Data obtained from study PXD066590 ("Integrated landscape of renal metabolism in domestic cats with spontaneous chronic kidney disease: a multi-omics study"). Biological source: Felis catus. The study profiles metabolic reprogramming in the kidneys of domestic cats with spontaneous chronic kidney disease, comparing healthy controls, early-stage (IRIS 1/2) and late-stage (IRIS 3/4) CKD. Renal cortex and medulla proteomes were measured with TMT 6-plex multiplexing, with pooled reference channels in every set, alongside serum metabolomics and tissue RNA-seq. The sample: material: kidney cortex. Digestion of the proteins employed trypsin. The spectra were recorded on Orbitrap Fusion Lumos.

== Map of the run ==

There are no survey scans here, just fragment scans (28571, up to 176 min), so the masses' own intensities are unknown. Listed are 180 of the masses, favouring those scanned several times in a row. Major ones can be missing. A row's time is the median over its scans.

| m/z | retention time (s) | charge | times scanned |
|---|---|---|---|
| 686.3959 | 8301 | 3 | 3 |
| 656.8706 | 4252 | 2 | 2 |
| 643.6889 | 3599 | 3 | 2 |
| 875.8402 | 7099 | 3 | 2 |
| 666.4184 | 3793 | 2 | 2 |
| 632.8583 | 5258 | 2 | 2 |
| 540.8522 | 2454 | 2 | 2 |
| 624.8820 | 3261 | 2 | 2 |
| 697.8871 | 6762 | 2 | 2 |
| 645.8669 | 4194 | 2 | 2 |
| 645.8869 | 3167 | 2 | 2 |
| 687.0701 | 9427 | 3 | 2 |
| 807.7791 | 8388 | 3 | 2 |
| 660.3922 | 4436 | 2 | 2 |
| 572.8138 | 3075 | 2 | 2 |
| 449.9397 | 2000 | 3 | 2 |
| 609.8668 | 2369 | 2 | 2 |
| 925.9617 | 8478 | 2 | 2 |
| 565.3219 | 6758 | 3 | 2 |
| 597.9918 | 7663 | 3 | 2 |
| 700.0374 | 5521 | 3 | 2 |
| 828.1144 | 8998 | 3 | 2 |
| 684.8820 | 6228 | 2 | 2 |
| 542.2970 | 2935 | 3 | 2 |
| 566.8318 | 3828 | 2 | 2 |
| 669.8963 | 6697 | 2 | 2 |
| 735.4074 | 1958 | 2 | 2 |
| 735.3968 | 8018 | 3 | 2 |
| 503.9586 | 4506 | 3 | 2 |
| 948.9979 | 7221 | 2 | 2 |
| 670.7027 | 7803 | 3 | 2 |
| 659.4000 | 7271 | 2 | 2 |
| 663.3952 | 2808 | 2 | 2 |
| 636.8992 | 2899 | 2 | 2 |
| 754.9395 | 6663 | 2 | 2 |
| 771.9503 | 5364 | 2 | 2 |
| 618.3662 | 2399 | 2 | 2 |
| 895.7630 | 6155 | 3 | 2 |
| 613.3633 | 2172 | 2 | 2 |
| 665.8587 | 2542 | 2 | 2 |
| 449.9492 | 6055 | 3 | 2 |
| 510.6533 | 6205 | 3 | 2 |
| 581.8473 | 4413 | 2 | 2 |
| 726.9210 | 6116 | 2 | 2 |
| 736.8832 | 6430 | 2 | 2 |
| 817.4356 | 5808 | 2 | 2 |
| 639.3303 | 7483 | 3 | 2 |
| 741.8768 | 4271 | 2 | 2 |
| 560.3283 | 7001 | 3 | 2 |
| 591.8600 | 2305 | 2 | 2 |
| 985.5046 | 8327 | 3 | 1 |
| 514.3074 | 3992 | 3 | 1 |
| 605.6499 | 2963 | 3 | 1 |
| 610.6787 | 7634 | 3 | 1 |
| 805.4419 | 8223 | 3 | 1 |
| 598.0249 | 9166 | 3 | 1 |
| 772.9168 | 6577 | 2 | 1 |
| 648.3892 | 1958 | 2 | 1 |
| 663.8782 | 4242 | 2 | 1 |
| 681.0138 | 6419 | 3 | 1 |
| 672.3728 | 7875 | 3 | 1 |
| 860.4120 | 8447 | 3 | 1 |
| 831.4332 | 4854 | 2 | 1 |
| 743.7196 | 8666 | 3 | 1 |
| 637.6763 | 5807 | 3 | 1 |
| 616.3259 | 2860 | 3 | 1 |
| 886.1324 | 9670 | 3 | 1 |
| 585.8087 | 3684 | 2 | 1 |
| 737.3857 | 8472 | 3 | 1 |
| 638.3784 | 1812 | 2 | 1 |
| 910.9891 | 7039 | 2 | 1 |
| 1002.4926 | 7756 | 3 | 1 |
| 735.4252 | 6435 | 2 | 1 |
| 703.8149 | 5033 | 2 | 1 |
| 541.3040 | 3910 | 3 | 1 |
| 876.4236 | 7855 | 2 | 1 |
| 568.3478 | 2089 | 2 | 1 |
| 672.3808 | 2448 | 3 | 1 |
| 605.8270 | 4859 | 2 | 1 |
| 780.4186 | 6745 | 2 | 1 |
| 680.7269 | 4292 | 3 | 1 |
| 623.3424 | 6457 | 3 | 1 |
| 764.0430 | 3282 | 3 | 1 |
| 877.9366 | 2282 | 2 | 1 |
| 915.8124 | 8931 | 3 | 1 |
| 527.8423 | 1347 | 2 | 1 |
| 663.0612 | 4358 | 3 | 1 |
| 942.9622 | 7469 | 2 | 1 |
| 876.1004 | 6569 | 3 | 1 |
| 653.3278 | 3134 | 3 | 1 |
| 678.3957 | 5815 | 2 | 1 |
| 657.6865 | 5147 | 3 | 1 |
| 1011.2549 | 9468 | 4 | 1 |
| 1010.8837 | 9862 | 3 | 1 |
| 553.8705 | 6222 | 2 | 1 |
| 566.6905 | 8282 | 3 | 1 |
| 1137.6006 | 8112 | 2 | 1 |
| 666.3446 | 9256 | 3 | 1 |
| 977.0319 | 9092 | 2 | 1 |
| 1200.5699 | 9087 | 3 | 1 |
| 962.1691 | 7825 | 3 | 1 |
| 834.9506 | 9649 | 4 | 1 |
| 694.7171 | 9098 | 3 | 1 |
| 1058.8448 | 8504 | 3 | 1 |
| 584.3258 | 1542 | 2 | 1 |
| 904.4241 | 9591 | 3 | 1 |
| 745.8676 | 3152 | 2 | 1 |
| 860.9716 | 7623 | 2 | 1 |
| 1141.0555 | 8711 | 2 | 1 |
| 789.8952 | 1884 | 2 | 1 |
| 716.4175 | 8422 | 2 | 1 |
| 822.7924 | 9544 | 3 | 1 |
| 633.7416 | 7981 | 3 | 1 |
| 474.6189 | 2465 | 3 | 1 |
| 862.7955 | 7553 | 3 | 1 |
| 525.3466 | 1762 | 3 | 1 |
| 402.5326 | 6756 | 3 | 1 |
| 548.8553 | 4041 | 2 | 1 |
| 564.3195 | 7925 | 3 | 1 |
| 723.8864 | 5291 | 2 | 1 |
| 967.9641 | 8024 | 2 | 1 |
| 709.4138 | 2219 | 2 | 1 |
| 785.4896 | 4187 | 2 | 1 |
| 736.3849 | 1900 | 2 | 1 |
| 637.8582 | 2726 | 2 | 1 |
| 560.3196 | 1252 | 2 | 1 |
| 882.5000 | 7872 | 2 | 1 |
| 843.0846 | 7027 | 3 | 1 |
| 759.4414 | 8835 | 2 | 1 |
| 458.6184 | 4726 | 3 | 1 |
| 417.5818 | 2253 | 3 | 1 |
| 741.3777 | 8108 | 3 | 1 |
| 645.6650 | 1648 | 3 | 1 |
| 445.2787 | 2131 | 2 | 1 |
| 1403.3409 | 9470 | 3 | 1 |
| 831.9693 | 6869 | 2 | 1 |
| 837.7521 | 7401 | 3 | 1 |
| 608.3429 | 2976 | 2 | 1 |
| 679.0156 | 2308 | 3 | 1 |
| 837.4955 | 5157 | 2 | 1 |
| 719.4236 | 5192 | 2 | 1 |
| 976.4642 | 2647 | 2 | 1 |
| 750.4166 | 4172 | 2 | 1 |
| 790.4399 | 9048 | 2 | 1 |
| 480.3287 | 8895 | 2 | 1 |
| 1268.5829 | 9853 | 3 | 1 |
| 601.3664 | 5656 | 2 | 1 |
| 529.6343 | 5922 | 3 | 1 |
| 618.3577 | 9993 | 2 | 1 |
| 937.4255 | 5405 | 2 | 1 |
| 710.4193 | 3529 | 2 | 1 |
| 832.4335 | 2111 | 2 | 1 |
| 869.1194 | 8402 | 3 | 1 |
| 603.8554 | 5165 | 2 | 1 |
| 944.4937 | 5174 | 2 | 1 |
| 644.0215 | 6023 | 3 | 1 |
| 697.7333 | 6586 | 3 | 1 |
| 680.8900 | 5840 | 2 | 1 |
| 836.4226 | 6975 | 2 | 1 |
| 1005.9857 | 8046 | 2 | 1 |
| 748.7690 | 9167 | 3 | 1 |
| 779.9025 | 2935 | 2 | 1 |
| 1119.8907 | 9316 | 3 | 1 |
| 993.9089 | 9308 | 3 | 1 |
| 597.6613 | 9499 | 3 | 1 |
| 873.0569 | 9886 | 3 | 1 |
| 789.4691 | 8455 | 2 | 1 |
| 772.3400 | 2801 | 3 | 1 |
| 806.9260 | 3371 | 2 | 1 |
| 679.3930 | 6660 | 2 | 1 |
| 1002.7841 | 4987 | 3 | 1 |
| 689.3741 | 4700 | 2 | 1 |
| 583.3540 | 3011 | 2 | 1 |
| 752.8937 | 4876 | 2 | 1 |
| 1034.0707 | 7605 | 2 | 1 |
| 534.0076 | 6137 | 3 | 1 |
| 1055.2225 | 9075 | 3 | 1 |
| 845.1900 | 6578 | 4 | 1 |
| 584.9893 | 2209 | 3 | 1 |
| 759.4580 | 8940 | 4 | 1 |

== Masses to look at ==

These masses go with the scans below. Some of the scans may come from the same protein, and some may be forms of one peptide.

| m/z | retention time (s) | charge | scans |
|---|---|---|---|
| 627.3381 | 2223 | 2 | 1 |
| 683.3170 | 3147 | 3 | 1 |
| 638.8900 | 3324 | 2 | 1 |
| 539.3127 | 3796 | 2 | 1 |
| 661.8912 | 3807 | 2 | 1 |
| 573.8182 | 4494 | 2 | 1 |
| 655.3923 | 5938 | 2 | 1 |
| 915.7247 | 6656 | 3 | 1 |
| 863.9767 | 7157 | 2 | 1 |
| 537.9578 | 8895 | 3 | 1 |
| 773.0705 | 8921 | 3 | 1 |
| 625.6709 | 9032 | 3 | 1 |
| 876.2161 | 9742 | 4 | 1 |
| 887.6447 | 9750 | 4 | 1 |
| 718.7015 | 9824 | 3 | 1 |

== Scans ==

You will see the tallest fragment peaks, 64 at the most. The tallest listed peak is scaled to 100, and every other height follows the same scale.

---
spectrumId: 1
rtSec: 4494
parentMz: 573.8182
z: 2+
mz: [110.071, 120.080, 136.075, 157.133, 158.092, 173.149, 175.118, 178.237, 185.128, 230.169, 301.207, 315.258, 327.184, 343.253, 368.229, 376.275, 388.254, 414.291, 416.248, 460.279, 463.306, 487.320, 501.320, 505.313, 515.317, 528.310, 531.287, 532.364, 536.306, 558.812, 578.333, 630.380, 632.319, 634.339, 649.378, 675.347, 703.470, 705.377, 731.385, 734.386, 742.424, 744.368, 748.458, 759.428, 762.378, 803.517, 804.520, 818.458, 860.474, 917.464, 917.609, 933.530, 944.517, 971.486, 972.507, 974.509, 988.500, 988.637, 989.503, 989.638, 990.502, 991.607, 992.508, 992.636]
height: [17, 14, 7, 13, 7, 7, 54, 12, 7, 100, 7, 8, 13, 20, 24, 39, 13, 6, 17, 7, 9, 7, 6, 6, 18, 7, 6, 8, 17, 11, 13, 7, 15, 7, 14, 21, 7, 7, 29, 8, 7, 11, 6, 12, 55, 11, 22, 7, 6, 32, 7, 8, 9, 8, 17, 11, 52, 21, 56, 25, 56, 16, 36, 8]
ID: (tmt)-WVC(cam)SPLR [confident, 98%]
Protein: Fatty acid synthase (FASN, A0ABI7YDG3)
What each peak is: intact tag 230.169, b4 762.378, y1 175.118, y6 731.385, y3-NH3 368.229, b3 675.347, b2 515.317, b6 972.507, b1 416.248, y5 632.319, a1 388.254, b4-H2O 744.368, a6 944.517, a4 734.386, y1-NH3 158.092, a2 487.320

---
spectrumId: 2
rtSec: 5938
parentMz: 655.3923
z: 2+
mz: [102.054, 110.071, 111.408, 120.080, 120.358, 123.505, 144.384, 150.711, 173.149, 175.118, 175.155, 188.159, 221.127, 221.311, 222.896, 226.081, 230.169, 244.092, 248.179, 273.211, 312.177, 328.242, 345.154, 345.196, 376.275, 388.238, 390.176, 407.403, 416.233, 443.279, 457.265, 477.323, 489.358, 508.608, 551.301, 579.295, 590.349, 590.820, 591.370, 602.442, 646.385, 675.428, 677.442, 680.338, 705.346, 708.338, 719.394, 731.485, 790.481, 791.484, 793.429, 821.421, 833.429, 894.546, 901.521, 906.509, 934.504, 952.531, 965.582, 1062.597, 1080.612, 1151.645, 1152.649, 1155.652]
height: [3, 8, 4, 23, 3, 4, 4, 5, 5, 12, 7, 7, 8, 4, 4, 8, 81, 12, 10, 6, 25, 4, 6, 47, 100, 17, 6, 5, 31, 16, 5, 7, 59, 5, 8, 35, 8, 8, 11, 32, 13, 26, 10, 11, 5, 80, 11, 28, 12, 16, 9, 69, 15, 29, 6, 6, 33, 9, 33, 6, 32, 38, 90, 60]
ID: (tmt)-DAYELLK(tmt) [confident, 99%]
Protein: Podocalyxin (PODXL, A0ABI7WQR9)
What each peak is: y1 376.275, intact tag 230.169, b4 708.338, b5 821.421, y2 489.358, b1 345.196, b3 579.295, y6 965.582, b6 934.504, y3 602.442, b2 416.233, y5 894.546, y4 731.485, a2 388.238, precursor-H2O(2+) 646.385, a5 793.429, a3 551.301, a6 906.509, imm E 102.054

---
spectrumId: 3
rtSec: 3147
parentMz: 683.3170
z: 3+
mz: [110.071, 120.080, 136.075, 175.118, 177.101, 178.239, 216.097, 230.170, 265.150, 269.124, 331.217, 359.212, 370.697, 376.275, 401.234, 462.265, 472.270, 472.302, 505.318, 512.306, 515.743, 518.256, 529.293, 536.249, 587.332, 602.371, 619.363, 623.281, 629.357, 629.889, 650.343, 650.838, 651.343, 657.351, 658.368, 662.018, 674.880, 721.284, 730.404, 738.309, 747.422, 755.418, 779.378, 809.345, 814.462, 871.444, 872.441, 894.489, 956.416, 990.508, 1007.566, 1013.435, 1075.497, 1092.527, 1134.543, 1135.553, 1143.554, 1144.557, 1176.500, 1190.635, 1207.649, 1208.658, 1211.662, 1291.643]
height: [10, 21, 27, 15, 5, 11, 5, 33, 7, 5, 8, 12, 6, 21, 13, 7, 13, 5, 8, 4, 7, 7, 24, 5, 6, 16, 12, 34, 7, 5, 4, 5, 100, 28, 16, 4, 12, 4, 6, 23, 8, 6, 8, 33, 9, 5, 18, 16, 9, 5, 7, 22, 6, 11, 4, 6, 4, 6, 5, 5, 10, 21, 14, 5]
ID: (tmt)-GNAGQTNYGFAN(deam)STMER [confident, 99%]
Protein: Fatty acid synthase (FASN, A0ABI7YDG3)
What each peak is: y5 623.281, intact tag 230.170, y7 809.345, b5 657.351, imm Y 136.075, b4 529.293, y6 738.309, y9 1013.435, imm F 120.080, b7 872.441, y1 175.118, b2 401.234, b3 472.270, b9 1092.527, y8 956.416, a5 629.357, b9-NH3 1075.497, y10 1176.500, y4 536.249, y6-NH3 721.284

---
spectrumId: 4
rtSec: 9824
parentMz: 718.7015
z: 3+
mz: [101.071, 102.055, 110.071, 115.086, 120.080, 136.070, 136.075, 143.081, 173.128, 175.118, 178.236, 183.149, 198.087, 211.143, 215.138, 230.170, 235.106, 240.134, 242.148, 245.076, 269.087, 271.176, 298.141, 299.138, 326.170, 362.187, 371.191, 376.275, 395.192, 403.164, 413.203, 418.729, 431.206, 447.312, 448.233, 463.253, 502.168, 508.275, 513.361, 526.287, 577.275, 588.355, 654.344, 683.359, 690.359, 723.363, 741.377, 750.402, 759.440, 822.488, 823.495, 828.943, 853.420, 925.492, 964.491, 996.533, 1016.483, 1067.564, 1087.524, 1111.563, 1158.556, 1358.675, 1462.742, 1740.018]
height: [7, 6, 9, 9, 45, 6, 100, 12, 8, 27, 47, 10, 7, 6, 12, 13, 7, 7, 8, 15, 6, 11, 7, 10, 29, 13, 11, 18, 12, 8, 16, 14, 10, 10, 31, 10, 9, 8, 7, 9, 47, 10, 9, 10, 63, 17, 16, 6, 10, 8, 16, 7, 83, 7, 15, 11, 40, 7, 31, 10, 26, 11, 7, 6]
ID: AAPLDSIQSLAAYYIEC(cam)IR [confident, 99%]
Protein: Fatty acid synthase (FASN, A0ABI7YDG3)
What each peak is: imm Y 136.075, y6 853.420, y5 690.359, y4 577.275, y7 1016.483, y8 1087.524, y3 448.233, internal-PLD 326.170, y1 175.118, y9 1158.556, internal-PLDS 413.203, b2 143.081, y11 1358.675, b10 996.533, y2-NH3 271.176, y3-NH3 431.206, internal-PL-CO 183.149, internal-PLDSIQ 654.344, a2 115.086, internal-PLDSI 526.287, internal-IQ 242.148, internal-IEC(cam) 403.164, b3 240.134, b11 1067.564, imm Q 101.071, internal-AY 235.106, imm E 102.055, internal-PL 211.143

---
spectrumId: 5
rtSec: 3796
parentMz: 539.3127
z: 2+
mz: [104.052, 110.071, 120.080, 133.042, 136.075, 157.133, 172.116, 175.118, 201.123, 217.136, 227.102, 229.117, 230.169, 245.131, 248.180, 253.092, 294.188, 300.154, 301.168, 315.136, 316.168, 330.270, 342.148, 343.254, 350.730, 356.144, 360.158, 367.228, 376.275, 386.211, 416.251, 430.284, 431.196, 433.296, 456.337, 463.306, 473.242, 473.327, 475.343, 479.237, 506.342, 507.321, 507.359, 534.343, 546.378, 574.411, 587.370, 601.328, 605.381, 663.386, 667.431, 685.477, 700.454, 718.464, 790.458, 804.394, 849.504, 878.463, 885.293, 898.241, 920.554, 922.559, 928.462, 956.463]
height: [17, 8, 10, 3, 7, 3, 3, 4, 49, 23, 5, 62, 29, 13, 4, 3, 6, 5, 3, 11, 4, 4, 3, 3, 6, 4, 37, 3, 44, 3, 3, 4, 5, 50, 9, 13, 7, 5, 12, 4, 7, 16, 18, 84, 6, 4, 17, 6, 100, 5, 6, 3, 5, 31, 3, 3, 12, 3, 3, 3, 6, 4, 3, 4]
ID: DIMLATGK(tmt) [confident, 99%]
Protein: Fatty acid synthase (FASN, A0ABI7YDG3)
What each peak is: y4 605.381, y3 534.343, b2 229.117, y2 433.296, a2 201.123, y1 376.275, b3 360.158, y5 718.464, intact tag 230.169, internal-IM-CO 217.136, y4-H2O 587.370, imm M 104.052, internal-IM 245.131, y6 849.504, b4 473.242, y4-H2O(2+) 294.188, y5-H2O(2+) 350.730, y5-H2O 700.454, internal-MLA 316.168, y6-H2O(2+) 416.251, b3-H2O 342.148

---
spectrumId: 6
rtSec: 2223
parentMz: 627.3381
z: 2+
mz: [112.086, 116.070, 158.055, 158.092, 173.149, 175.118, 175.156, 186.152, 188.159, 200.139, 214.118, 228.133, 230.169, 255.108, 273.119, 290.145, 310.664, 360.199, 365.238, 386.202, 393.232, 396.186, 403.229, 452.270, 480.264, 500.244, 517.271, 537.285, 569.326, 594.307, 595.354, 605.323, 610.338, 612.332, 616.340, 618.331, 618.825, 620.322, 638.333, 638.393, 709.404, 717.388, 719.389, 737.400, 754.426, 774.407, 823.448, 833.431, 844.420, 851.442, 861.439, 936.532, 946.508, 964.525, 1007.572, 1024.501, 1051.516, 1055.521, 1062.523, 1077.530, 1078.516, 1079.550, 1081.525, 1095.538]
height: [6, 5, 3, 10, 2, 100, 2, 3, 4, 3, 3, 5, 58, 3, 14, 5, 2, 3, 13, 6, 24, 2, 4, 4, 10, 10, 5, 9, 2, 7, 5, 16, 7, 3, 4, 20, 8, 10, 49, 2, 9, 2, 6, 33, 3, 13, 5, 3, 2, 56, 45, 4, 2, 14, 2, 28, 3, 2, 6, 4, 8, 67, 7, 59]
ID: (tmt)-YSGTVNLDR [confident, 99%]
Protein: Fatty acid synthase (FASN, A0ABI7YDG3)
What each peak is: y1 175.118, b8 1079.550, intact tag 230.169, b6 851.442, b4 638.333, y8 861.439, b5 737.400, b1 393.232, precursor-H2O(2+) 618.331, b7 964.525, y2-NH3 273.119, a1 365.238, y7 774.407, y1-NH3 158.092, y4-NH3 500.244, b2 480.264, b4-H2O 620.322, b3 537.285, a5 709.404, precursor-NH3(2+) 618.825, a4 610.338, b5-H2O 719.389, imm R-NH3 112.086, y3-NH3 386.202, b8-NH3 1062.523, a6 823.448, internal-NL 228.133, y2 290.145, y4 517.271, y5 616.340, a7 936.532, a2 452.270, y3 403.229, internal-NL-CO 200.139, internal-VN 214.118, b6-H2O 833.431, y8-NH3 844.420, y6 717.388, b7-H2O 946.508

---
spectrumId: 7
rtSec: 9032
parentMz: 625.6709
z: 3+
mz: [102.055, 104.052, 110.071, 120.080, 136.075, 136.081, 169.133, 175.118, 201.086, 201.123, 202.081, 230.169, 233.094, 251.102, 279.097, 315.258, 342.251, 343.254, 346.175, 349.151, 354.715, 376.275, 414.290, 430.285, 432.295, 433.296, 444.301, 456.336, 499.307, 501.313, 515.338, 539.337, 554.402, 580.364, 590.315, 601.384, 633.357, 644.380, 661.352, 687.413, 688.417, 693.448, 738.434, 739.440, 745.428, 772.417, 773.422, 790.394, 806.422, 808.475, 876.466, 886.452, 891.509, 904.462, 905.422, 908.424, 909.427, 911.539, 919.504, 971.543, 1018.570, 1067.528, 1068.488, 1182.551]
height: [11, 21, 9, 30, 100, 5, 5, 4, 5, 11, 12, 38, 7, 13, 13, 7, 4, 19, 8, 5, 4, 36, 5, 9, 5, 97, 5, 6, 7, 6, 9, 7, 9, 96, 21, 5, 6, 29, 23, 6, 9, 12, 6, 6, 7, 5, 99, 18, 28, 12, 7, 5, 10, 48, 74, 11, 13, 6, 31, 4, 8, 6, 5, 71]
ID: (tmt)-ITAEEMYDIFGK(tmt) [confident, 99%]
Protein: RRM domain-containing protein (SF3B6, A0ABI7WY59)
What each peak is: imm Y 136.075, b5 773.422, y2 433.296, y3 580.364, b8 1182.551, b6 904.462, intact tag 230.169, y1 376.275, imm F 120.080, b4 644.380, imm M 104.052, b1 343.254, internal-YD-CO 251.102, internal-YD 279.097, y4 693.448, y5 808.475, imm E 102.055, b3 515.338, a5 745.428, a1 315.258, a6 876.466, b7 1067.528, internal-AE 201.086, b2 444.301, b6-H2O 886.452, y6 971.543

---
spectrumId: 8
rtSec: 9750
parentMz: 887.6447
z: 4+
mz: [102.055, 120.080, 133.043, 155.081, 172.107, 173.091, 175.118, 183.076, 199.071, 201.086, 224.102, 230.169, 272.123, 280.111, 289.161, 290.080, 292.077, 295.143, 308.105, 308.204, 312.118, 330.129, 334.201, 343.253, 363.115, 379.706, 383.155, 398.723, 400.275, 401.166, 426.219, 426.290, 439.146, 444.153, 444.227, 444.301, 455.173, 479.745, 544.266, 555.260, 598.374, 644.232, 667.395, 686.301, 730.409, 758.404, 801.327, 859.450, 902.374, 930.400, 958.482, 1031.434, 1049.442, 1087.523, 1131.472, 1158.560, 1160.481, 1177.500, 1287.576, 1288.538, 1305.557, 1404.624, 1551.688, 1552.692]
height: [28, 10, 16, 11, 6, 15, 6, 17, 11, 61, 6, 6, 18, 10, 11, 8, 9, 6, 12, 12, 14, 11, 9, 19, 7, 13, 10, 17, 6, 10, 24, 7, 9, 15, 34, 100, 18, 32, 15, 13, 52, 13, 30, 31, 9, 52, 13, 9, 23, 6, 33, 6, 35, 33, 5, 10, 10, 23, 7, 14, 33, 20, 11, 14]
ID: (tmt)-LTPGC(cam)EAEAEAEAMC(cam)FFVQQFTDMEHNR [confident, 99%]
Protein: Fatty acid synthase (FASN, A0ABI7YDG3)
What each peak is: b2 444.301, internal-EA 201.086, b4 598.374, b5 758.404, y8 1049.442, b7 958.482, b8 1087.523, y10 1305.557, y5 686.301, imm E 102.055, y3 426.219, y9 1177.500, y7 902.374, y11 1404.624, b1 343.253, internal-C(cam)FF 455.173, internal-AEA 272.123, internal-EA-H2O 183.076, imm C(cam) 133.043, internal-PGC(cam)E 444.153, internal-EA-CO 173.091, y12+i 1552.692, internal-EAE-H2O 312.118, y10-NH3 1288.538, y6 801.327, internal-PGC(cam)EAE 644.232, y4 555.260, internal-C(cam)F 308.105, internal-EAE 330.129, y2 289.161, y12 1551.688, internal-PG 155.081, b9 1158.560, imm F 120.080, internal-C(cam)F-CO 280.111, y9-NH3 1160.481, y6(2+) 401.166, internal-MC(cam)F 439.146, a5 730.409, internal-MC(cam) 292.077, internal-C(cam)E 290.080, internal-AMC(cam) 363.115, b2-H2O 426.290, y1 175.118, internal-FF 295.143, y8-H2O 1031.434, intact tag 230.169

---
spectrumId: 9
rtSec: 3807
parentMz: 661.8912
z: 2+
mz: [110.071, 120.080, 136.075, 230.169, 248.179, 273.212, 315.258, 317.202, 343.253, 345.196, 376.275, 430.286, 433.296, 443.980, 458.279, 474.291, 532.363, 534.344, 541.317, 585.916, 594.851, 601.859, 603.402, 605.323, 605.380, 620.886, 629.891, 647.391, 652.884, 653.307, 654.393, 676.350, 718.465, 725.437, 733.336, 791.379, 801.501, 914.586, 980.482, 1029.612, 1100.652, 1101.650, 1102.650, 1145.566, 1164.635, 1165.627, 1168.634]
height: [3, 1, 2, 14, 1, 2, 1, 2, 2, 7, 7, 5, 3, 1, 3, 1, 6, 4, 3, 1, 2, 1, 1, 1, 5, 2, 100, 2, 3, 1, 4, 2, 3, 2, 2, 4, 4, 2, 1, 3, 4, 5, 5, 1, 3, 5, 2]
Against scan 5, the neutral mass is about 245.16 Da heavier. The peaks in common include scan 5's y1, y2, y3, y4 and y5.
ID: (tmt)-DIM(ox)LATGK(tmt) [confident, 99%]
Protein: Fatty acid synthase (FASN, A0ABI7YDG3)
What each peak is: precursor-CH4SO(2+) 629.891, intact tag 230.169, y1 376.275, b1 345.196, a2 430.286, y4 605.380, y6-CH4SO 801.501, y3 534.344, b2 458.279, y2 433.296, y5 718.465, b3-CH4SO 541.317, precursor-H2O(2+) 652.884, b5-CH4SO 725.437, a1 317.202, y7-CH4SO 914.586

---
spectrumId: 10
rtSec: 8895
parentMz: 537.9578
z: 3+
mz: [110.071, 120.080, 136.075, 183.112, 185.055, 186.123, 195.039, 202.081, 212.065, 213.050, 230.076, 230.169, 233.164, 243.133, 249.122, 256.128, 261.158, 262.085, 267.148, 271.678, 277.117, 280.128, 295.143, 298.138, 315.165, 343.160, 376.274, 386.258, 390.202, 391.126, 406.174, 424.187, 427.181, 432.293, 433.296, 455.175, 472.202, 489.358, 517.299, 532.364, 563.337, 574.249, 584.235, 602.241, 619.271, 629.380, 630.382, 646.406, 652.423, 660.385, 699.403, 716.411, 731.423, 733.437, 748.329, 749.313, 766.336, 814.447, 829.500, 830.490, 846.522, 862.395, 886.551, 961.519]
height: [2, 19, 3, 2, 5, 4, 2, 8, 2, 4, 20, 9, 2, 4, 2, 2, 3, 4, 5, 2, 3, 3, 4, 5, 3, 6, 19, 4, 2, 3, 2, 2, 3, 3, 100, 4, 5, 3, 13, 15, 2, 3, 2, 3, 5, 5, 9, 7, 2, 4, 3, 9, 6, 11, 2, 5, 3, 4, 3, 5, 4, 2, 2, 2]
ID: DNLEFFLSNVGK(tmt) [confident, 99%]
Protein: Fatty acid synthase (FASN, A0ABI7YDG3)
What each peak is: y2 433.296, b2 230.076, y1 376.274, imm F 120.080, y3 532.364, y5 733.437, y5-NH3 716.411, intact tag 230.169, a2 202.081, y4 646.406, b3 343.160, b6-NH3 749.313, b5 619.271, b4 472.202, internal-FF-CO 267.148, y4-NH3 629.380, y6 846.522, internal-LE 243.133, internal-FF 295.143, b4-NH3 455.175, b2-NH3 213.050, b6 766.336, internal-EF 277.117, internal-FL 261.158, b5-NH3 602.241, y6-NH3 829.500, a3 315.165, b7-NH3 862.395, b2-H2O 212.065, b6-H2O 748.329, internal-EF-CO 249.122, internal-LEF 390.202, internal-FL-CO 233.164, internal-EFF-H2O 406.174, internal-EFF 424.187

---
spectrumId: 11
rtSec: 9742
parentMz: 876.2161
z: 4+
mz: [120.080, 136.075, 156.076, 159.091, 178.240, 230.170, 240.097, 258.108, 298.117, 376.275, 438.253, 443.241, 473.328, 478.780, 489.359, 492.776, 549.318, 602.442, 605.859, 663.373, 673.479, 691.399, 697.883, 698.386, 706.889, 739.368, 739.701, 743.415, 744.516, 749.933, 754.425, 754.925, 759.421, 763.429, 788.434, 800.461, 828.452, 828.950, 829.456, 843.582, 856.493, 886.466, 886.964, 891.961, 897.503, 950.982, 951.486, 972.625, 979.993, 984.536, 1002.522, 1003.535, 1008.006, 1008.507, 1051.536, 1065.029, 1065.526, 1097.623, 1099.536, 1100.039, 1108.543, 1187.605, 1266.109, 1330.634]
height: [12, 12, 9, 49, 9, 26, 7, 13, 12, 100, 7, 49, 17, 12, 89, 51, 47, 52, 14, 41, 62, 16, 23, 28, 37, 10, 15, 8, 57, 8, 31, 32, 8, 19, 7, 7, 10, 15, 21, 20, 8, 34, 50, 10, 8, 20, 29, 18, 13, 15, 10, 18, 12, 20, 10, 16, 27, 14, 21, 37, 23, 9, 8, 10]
ID: (tmt)-NVTFHGVLLDSLMDEGGNSWQEVAALLK(tmt) [confident, 99%]
Protein: Fatty acid synthase (FASN, A0ABI7YDG3)
What each peak is: y1 376.275, y2 489.359, y4 673.479, y5 744.516, y3 602.442, b7(2+) 492.776, b14(2+)+i 886.964, imm W 159.091, b6(2+) 443.241, b8(2+) 549.318, b10(2+) 663.373, b11(2+) 706.889, b19-NH3(2+) 1100.039, b14(2+) 886.466, b12-H2O(2+)+i 754.925, b12-H2O(2+) 754.425, b15(2+)+i 951.486, b11-H2O(2+)+i 698.386, b18(2+)+i 1065.526, intact tag 230.170, b19(2+) 1108.543, b11-H2O(2+) 697.883, b13(2+)+i 829.456, b19-H2O(2+) 1099.536, b15(2+) 950.982, b17(2+)+i 1008.507, y6 843.582, b12(2+) 763.429, y7 972.625, b18(2+) 1065.029, b4 691.399, b7 984.536, b13(2+) 828.950, b9(2+) 605.859, b8 1097.623, internal-QE 258.108, y16-H2O(2+) 979.993, b17(2+) 1008.006, imm F 120.080, b5 828.452, a5 800.461, internal-QE-H2O 240.097

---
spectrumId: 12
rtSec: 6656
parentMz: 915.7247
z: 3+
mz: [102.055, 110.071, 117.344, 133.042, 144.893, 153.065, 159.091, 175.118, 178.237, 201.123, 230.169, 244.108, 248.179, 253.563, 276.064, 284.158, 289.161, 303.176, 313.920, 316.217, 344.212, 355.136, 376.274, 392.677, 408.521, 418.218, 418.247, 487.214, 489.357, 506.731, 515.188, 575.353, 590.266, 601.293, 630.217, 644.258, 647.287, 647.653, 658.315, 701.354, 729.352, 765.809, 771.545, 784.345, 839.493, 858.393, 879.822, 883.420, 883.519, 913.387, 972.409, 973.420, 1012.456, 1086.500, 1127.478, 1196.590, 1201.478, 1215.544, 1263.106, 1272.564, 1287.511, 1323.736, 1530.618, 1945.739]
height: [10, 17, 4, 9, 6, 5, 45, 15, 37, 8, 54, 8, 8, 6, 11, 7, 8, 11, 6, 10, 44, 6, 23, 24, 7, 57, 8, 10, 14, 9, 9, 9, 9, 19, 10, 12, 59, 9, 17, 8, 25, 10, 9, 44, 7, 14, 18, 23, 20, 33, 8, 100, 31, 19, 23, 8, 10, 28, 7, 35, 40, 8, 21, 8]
ID: (tmt)-NPC(cam)GAEDLEGWC(cam)DVEHGGDGWR [confident, 99%]
Protein: F-box protein 2 (FBXO2, A0ABI8ALC5)
What each peak is: b7 973.420, y6 647.287, y3 418.218, intact tag 230.169, imm W 159.091, y7 784.345, b1 344.212, y11 1287.511, b10 1272.564, y8 913.387, y9 1012.456, b9 1215.544, b5 729.352, y7(2+) 392.677, y10 1127.478, y13 1530.618, b3 601.293, b8 1086.500, imm H 110.071, b4 658.315, y1 175.118, b6 858.393, y11(2+) 644.258, internal-C(cam)D 276.064, y13(2+) 765.809, internal-PC(cam)GAED 630.217, imm E 102.055, a1 316.217, y21(2+) 1201.478, y9(2+) 506.731, imm C(cam) 133.042, internal-PC(cam)GAE 515.188, y5 590.266, internal-GW 244.108, a5 701.354

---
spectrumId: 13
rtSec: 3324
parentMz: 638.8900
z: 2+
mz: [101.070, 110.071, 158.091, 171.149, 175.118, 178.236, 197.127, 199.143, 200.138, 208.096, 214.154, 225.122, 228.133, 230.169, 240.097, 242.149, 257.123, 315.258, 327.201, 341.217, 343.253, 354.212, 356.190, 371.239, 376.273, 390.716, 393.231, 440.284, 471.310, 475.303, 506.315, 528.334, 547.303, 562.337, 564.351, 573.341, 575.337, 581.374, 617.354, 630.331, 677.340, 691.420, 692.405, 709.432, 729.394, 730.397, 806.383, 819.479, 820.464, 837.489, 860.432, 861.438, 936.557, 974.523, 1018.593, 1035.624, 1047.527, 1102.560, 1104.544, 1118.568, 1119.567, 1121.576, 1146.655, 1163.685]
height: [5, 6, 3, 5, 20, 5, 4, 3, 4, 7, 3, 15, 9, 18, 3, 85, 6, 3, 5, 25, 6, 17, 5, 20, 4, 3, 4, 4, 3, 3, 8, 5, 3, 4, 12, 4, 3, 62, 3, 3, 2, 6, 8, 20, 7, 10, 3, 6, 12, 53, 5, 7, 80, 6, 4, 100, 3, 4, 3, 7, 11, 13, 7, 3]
ID: LQVVQQPLPVR [confident, 99%]
Protein: Fatty acid synthase (FASN, A0ABI7YDG3)
What each peak is: y9 1035.624, b2 242.149, y8 936.557, y5 581.374, y7 837.489, b3 341.217, y1 175.118, y6 709.432, y3 371.239, y3-NH3 354.212, b2-NH3 225.122, y7-NH3 820.464, y5-NH3 564.351, internal-QV 228.133, y6-NH3 692.405, y10-NH3 1146.655, internal-QQ 257.123, internal-QVV 327.201, internal-VQQ 356.190, imm Q 101.070, internal-VV-CO 171.149, internal-PV 197.127, y9-NH3 1018.593, b4 440.284, internal-QV-CO 200.138, a2 214.154, y10 1163.685, internal-VV 199.143, y1-NH3 158.091

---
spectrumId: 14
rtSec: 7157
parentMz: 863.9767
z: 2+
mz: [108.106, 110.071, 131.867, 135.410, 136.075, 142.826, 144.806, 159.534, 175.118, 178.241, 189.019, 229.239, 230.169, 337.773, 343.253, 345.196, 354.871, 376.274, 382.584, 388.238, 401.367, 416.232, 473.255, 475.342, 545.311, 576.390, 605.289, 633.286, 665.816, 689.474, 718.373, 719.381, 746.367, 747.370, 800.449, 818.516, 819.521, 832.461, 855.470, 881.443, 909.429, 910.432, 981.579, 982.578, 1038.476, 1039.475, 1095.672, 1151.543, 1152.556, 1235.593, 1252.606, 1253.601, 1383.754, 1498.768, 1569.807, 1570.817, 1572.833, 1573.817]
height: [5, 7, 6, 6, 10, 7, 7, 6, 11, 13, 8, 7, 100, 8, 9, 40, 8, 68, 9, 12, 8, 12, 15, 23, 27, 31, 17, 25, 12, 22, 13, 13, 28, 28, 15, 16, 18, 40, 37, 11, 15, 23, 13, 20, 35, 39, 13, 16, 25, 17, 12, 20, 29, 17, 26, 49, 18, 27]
ID: (tmt)-DAGC(cam)LYELTVK(tmt) [confident, 99%]
Protein: F-box protein 2 (FBXO2, A0ABI8ALC5)
What each peak is: intact tag 230.169, y1 376.274, b1 345.196, b7+i 1039.475, b7 1038.476, y3 576.390, b5 746.367, b4 633.286, y2 475.342, y4 689.474, a4 605.289, y5 818.516, b6 909.429, b3 473.255, y6 981.579, a5 718.373, b2 416.232, b9 1252.606, a2 388.238, imm Y 136.075

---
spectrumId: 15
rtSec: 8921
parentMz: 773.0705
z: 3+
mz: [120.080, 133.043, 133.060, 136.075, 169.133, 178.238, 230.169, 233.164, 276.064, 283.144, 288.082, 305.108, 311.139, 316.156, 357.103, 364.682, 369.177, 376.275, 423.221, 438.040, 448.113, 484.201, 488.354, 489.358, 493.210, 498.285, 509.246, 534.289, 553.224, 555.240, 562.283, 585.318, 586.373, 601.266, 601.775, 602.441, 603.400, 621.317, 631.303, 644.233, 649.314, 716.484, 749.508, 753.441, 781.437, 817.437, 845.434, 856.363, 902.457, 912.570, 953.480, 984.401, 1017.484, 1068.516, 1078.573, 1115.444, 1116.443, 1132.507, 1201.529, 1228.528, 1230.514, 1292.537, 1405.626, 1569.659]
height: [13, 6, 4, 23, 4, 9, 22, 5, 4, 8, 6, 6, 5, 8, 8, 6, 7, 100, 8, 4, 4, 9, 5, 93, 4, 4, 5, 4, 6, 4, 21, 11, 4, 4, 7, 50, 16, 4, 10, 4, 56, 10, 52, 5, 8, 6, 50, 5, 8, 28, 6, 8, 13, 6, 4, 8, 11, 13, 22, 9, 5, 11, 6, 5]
ID: (tmt)-M(ox)GQSPVGDDC(cam)LYFLLK(tmt) [confident, 99%]
Protein: Nicotinamide N-methyltransferase (NNMT, A0ABI7ZDY4)
What each peak is: y1 376.275, y2 489.358, b4 649.314, y4 749.508, b6 845.434, y3 602.441, y5 912.570, imm Y 136.075, intact tag 230.169, b3 562.283, b9 1132.507, b8 1017.484, imm F 120.080, b4-CH4SO 585.318, b10 1292.537, b4-H2O 631.303, internal-PVGDD 484.201, internal-YF-CO 283.144, b7 902.457, b6-CH4SO 781.437, internal-PVGD 369.177, b11 1405.626, b8-CH4SO 953.480, a6 817.437, imm C(cam) 133.043, internal-GDD 288.082, b9-CH4SO 1068.516, internal-YF 311.139, internal-GDDC(cam) 448.113, b3-CH4SO 498.285, internal-DC(cam) 276.064, a3 534.289, internal-PVGDDC(cam) 644.233, a4 621.317

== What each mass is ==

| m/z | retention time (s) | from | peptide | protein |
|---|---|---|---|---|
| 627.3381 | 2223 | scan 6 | (tmt)-YSGTVNLDR | FASN |
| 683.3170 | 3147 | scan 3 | (tmt)-GNAGQTNYGFAN(deam)STMER | FASN |
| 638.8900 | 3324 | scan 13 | LQVVQQPLPVR | FASN |
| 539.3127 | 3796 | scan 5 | DIMLATGK(tmt) | FASN |
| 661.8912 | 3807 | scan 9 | (tmt)-DIM(ox)LATGK(tmt) | FASN |
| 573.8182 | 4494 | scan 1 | (tmt)-WVC(cam)SPLR | FASN |
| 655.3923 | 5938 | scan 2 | (tmt)-DAYELLK(tmt) | PODXL |
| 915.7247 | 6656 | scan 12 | (tmt)-NPC(cam)GAEDLEGWC(cam)DVEHGGDGWR | FBXO2 |
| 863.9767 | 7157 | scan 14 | (tmt)-DAGC(cam)LYELTVK(tmt) | FBXO2 |
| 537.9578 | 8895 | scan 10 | DNLEFFLSNVGK(tmt) | FASN |
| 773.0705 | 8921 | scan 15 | (tmt)-M(ox)GQSPVGDDC(cam)LYFLLK(tmt) | NNMT |
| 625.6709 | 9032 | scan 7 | (tmt)-ITAEEMYDIFGK(tmt) | SF3B6 |
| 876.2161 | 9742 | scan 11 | (tmt)-NVTFHGVLLDSLMDEGGNSWQEVAALLK(tmt) | FASN |
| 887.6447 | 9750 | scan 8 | (tmt)-LTPGC(cam)EAEAEAEAMC(cam)FFVQQFTDMEHNR | FASN |
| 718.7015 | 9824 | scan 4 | AAPLDSIQSLAAYYIEC(cam)IR | FASN |

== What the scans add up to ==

- Scans 1, 3, 4, 5, 6, 8, 9, 10, 11 and 13: 9 peptides of Fatty acid synthase (FASN, A0ABI7YDG3). These scans cover residues 527-537, 944-955, 1701-1707, 1730-1737, 1943-1970, 2151-2159, 2182-2198, 2432-2450 and 2512-2539 of its 2668 residues.
- Scans 12 and 14: 2 peptides of F-box protein 2 (FBXO2, A0ABI8ALC5). These scans cover residues 167-188 and 253-263 of its 336 residues.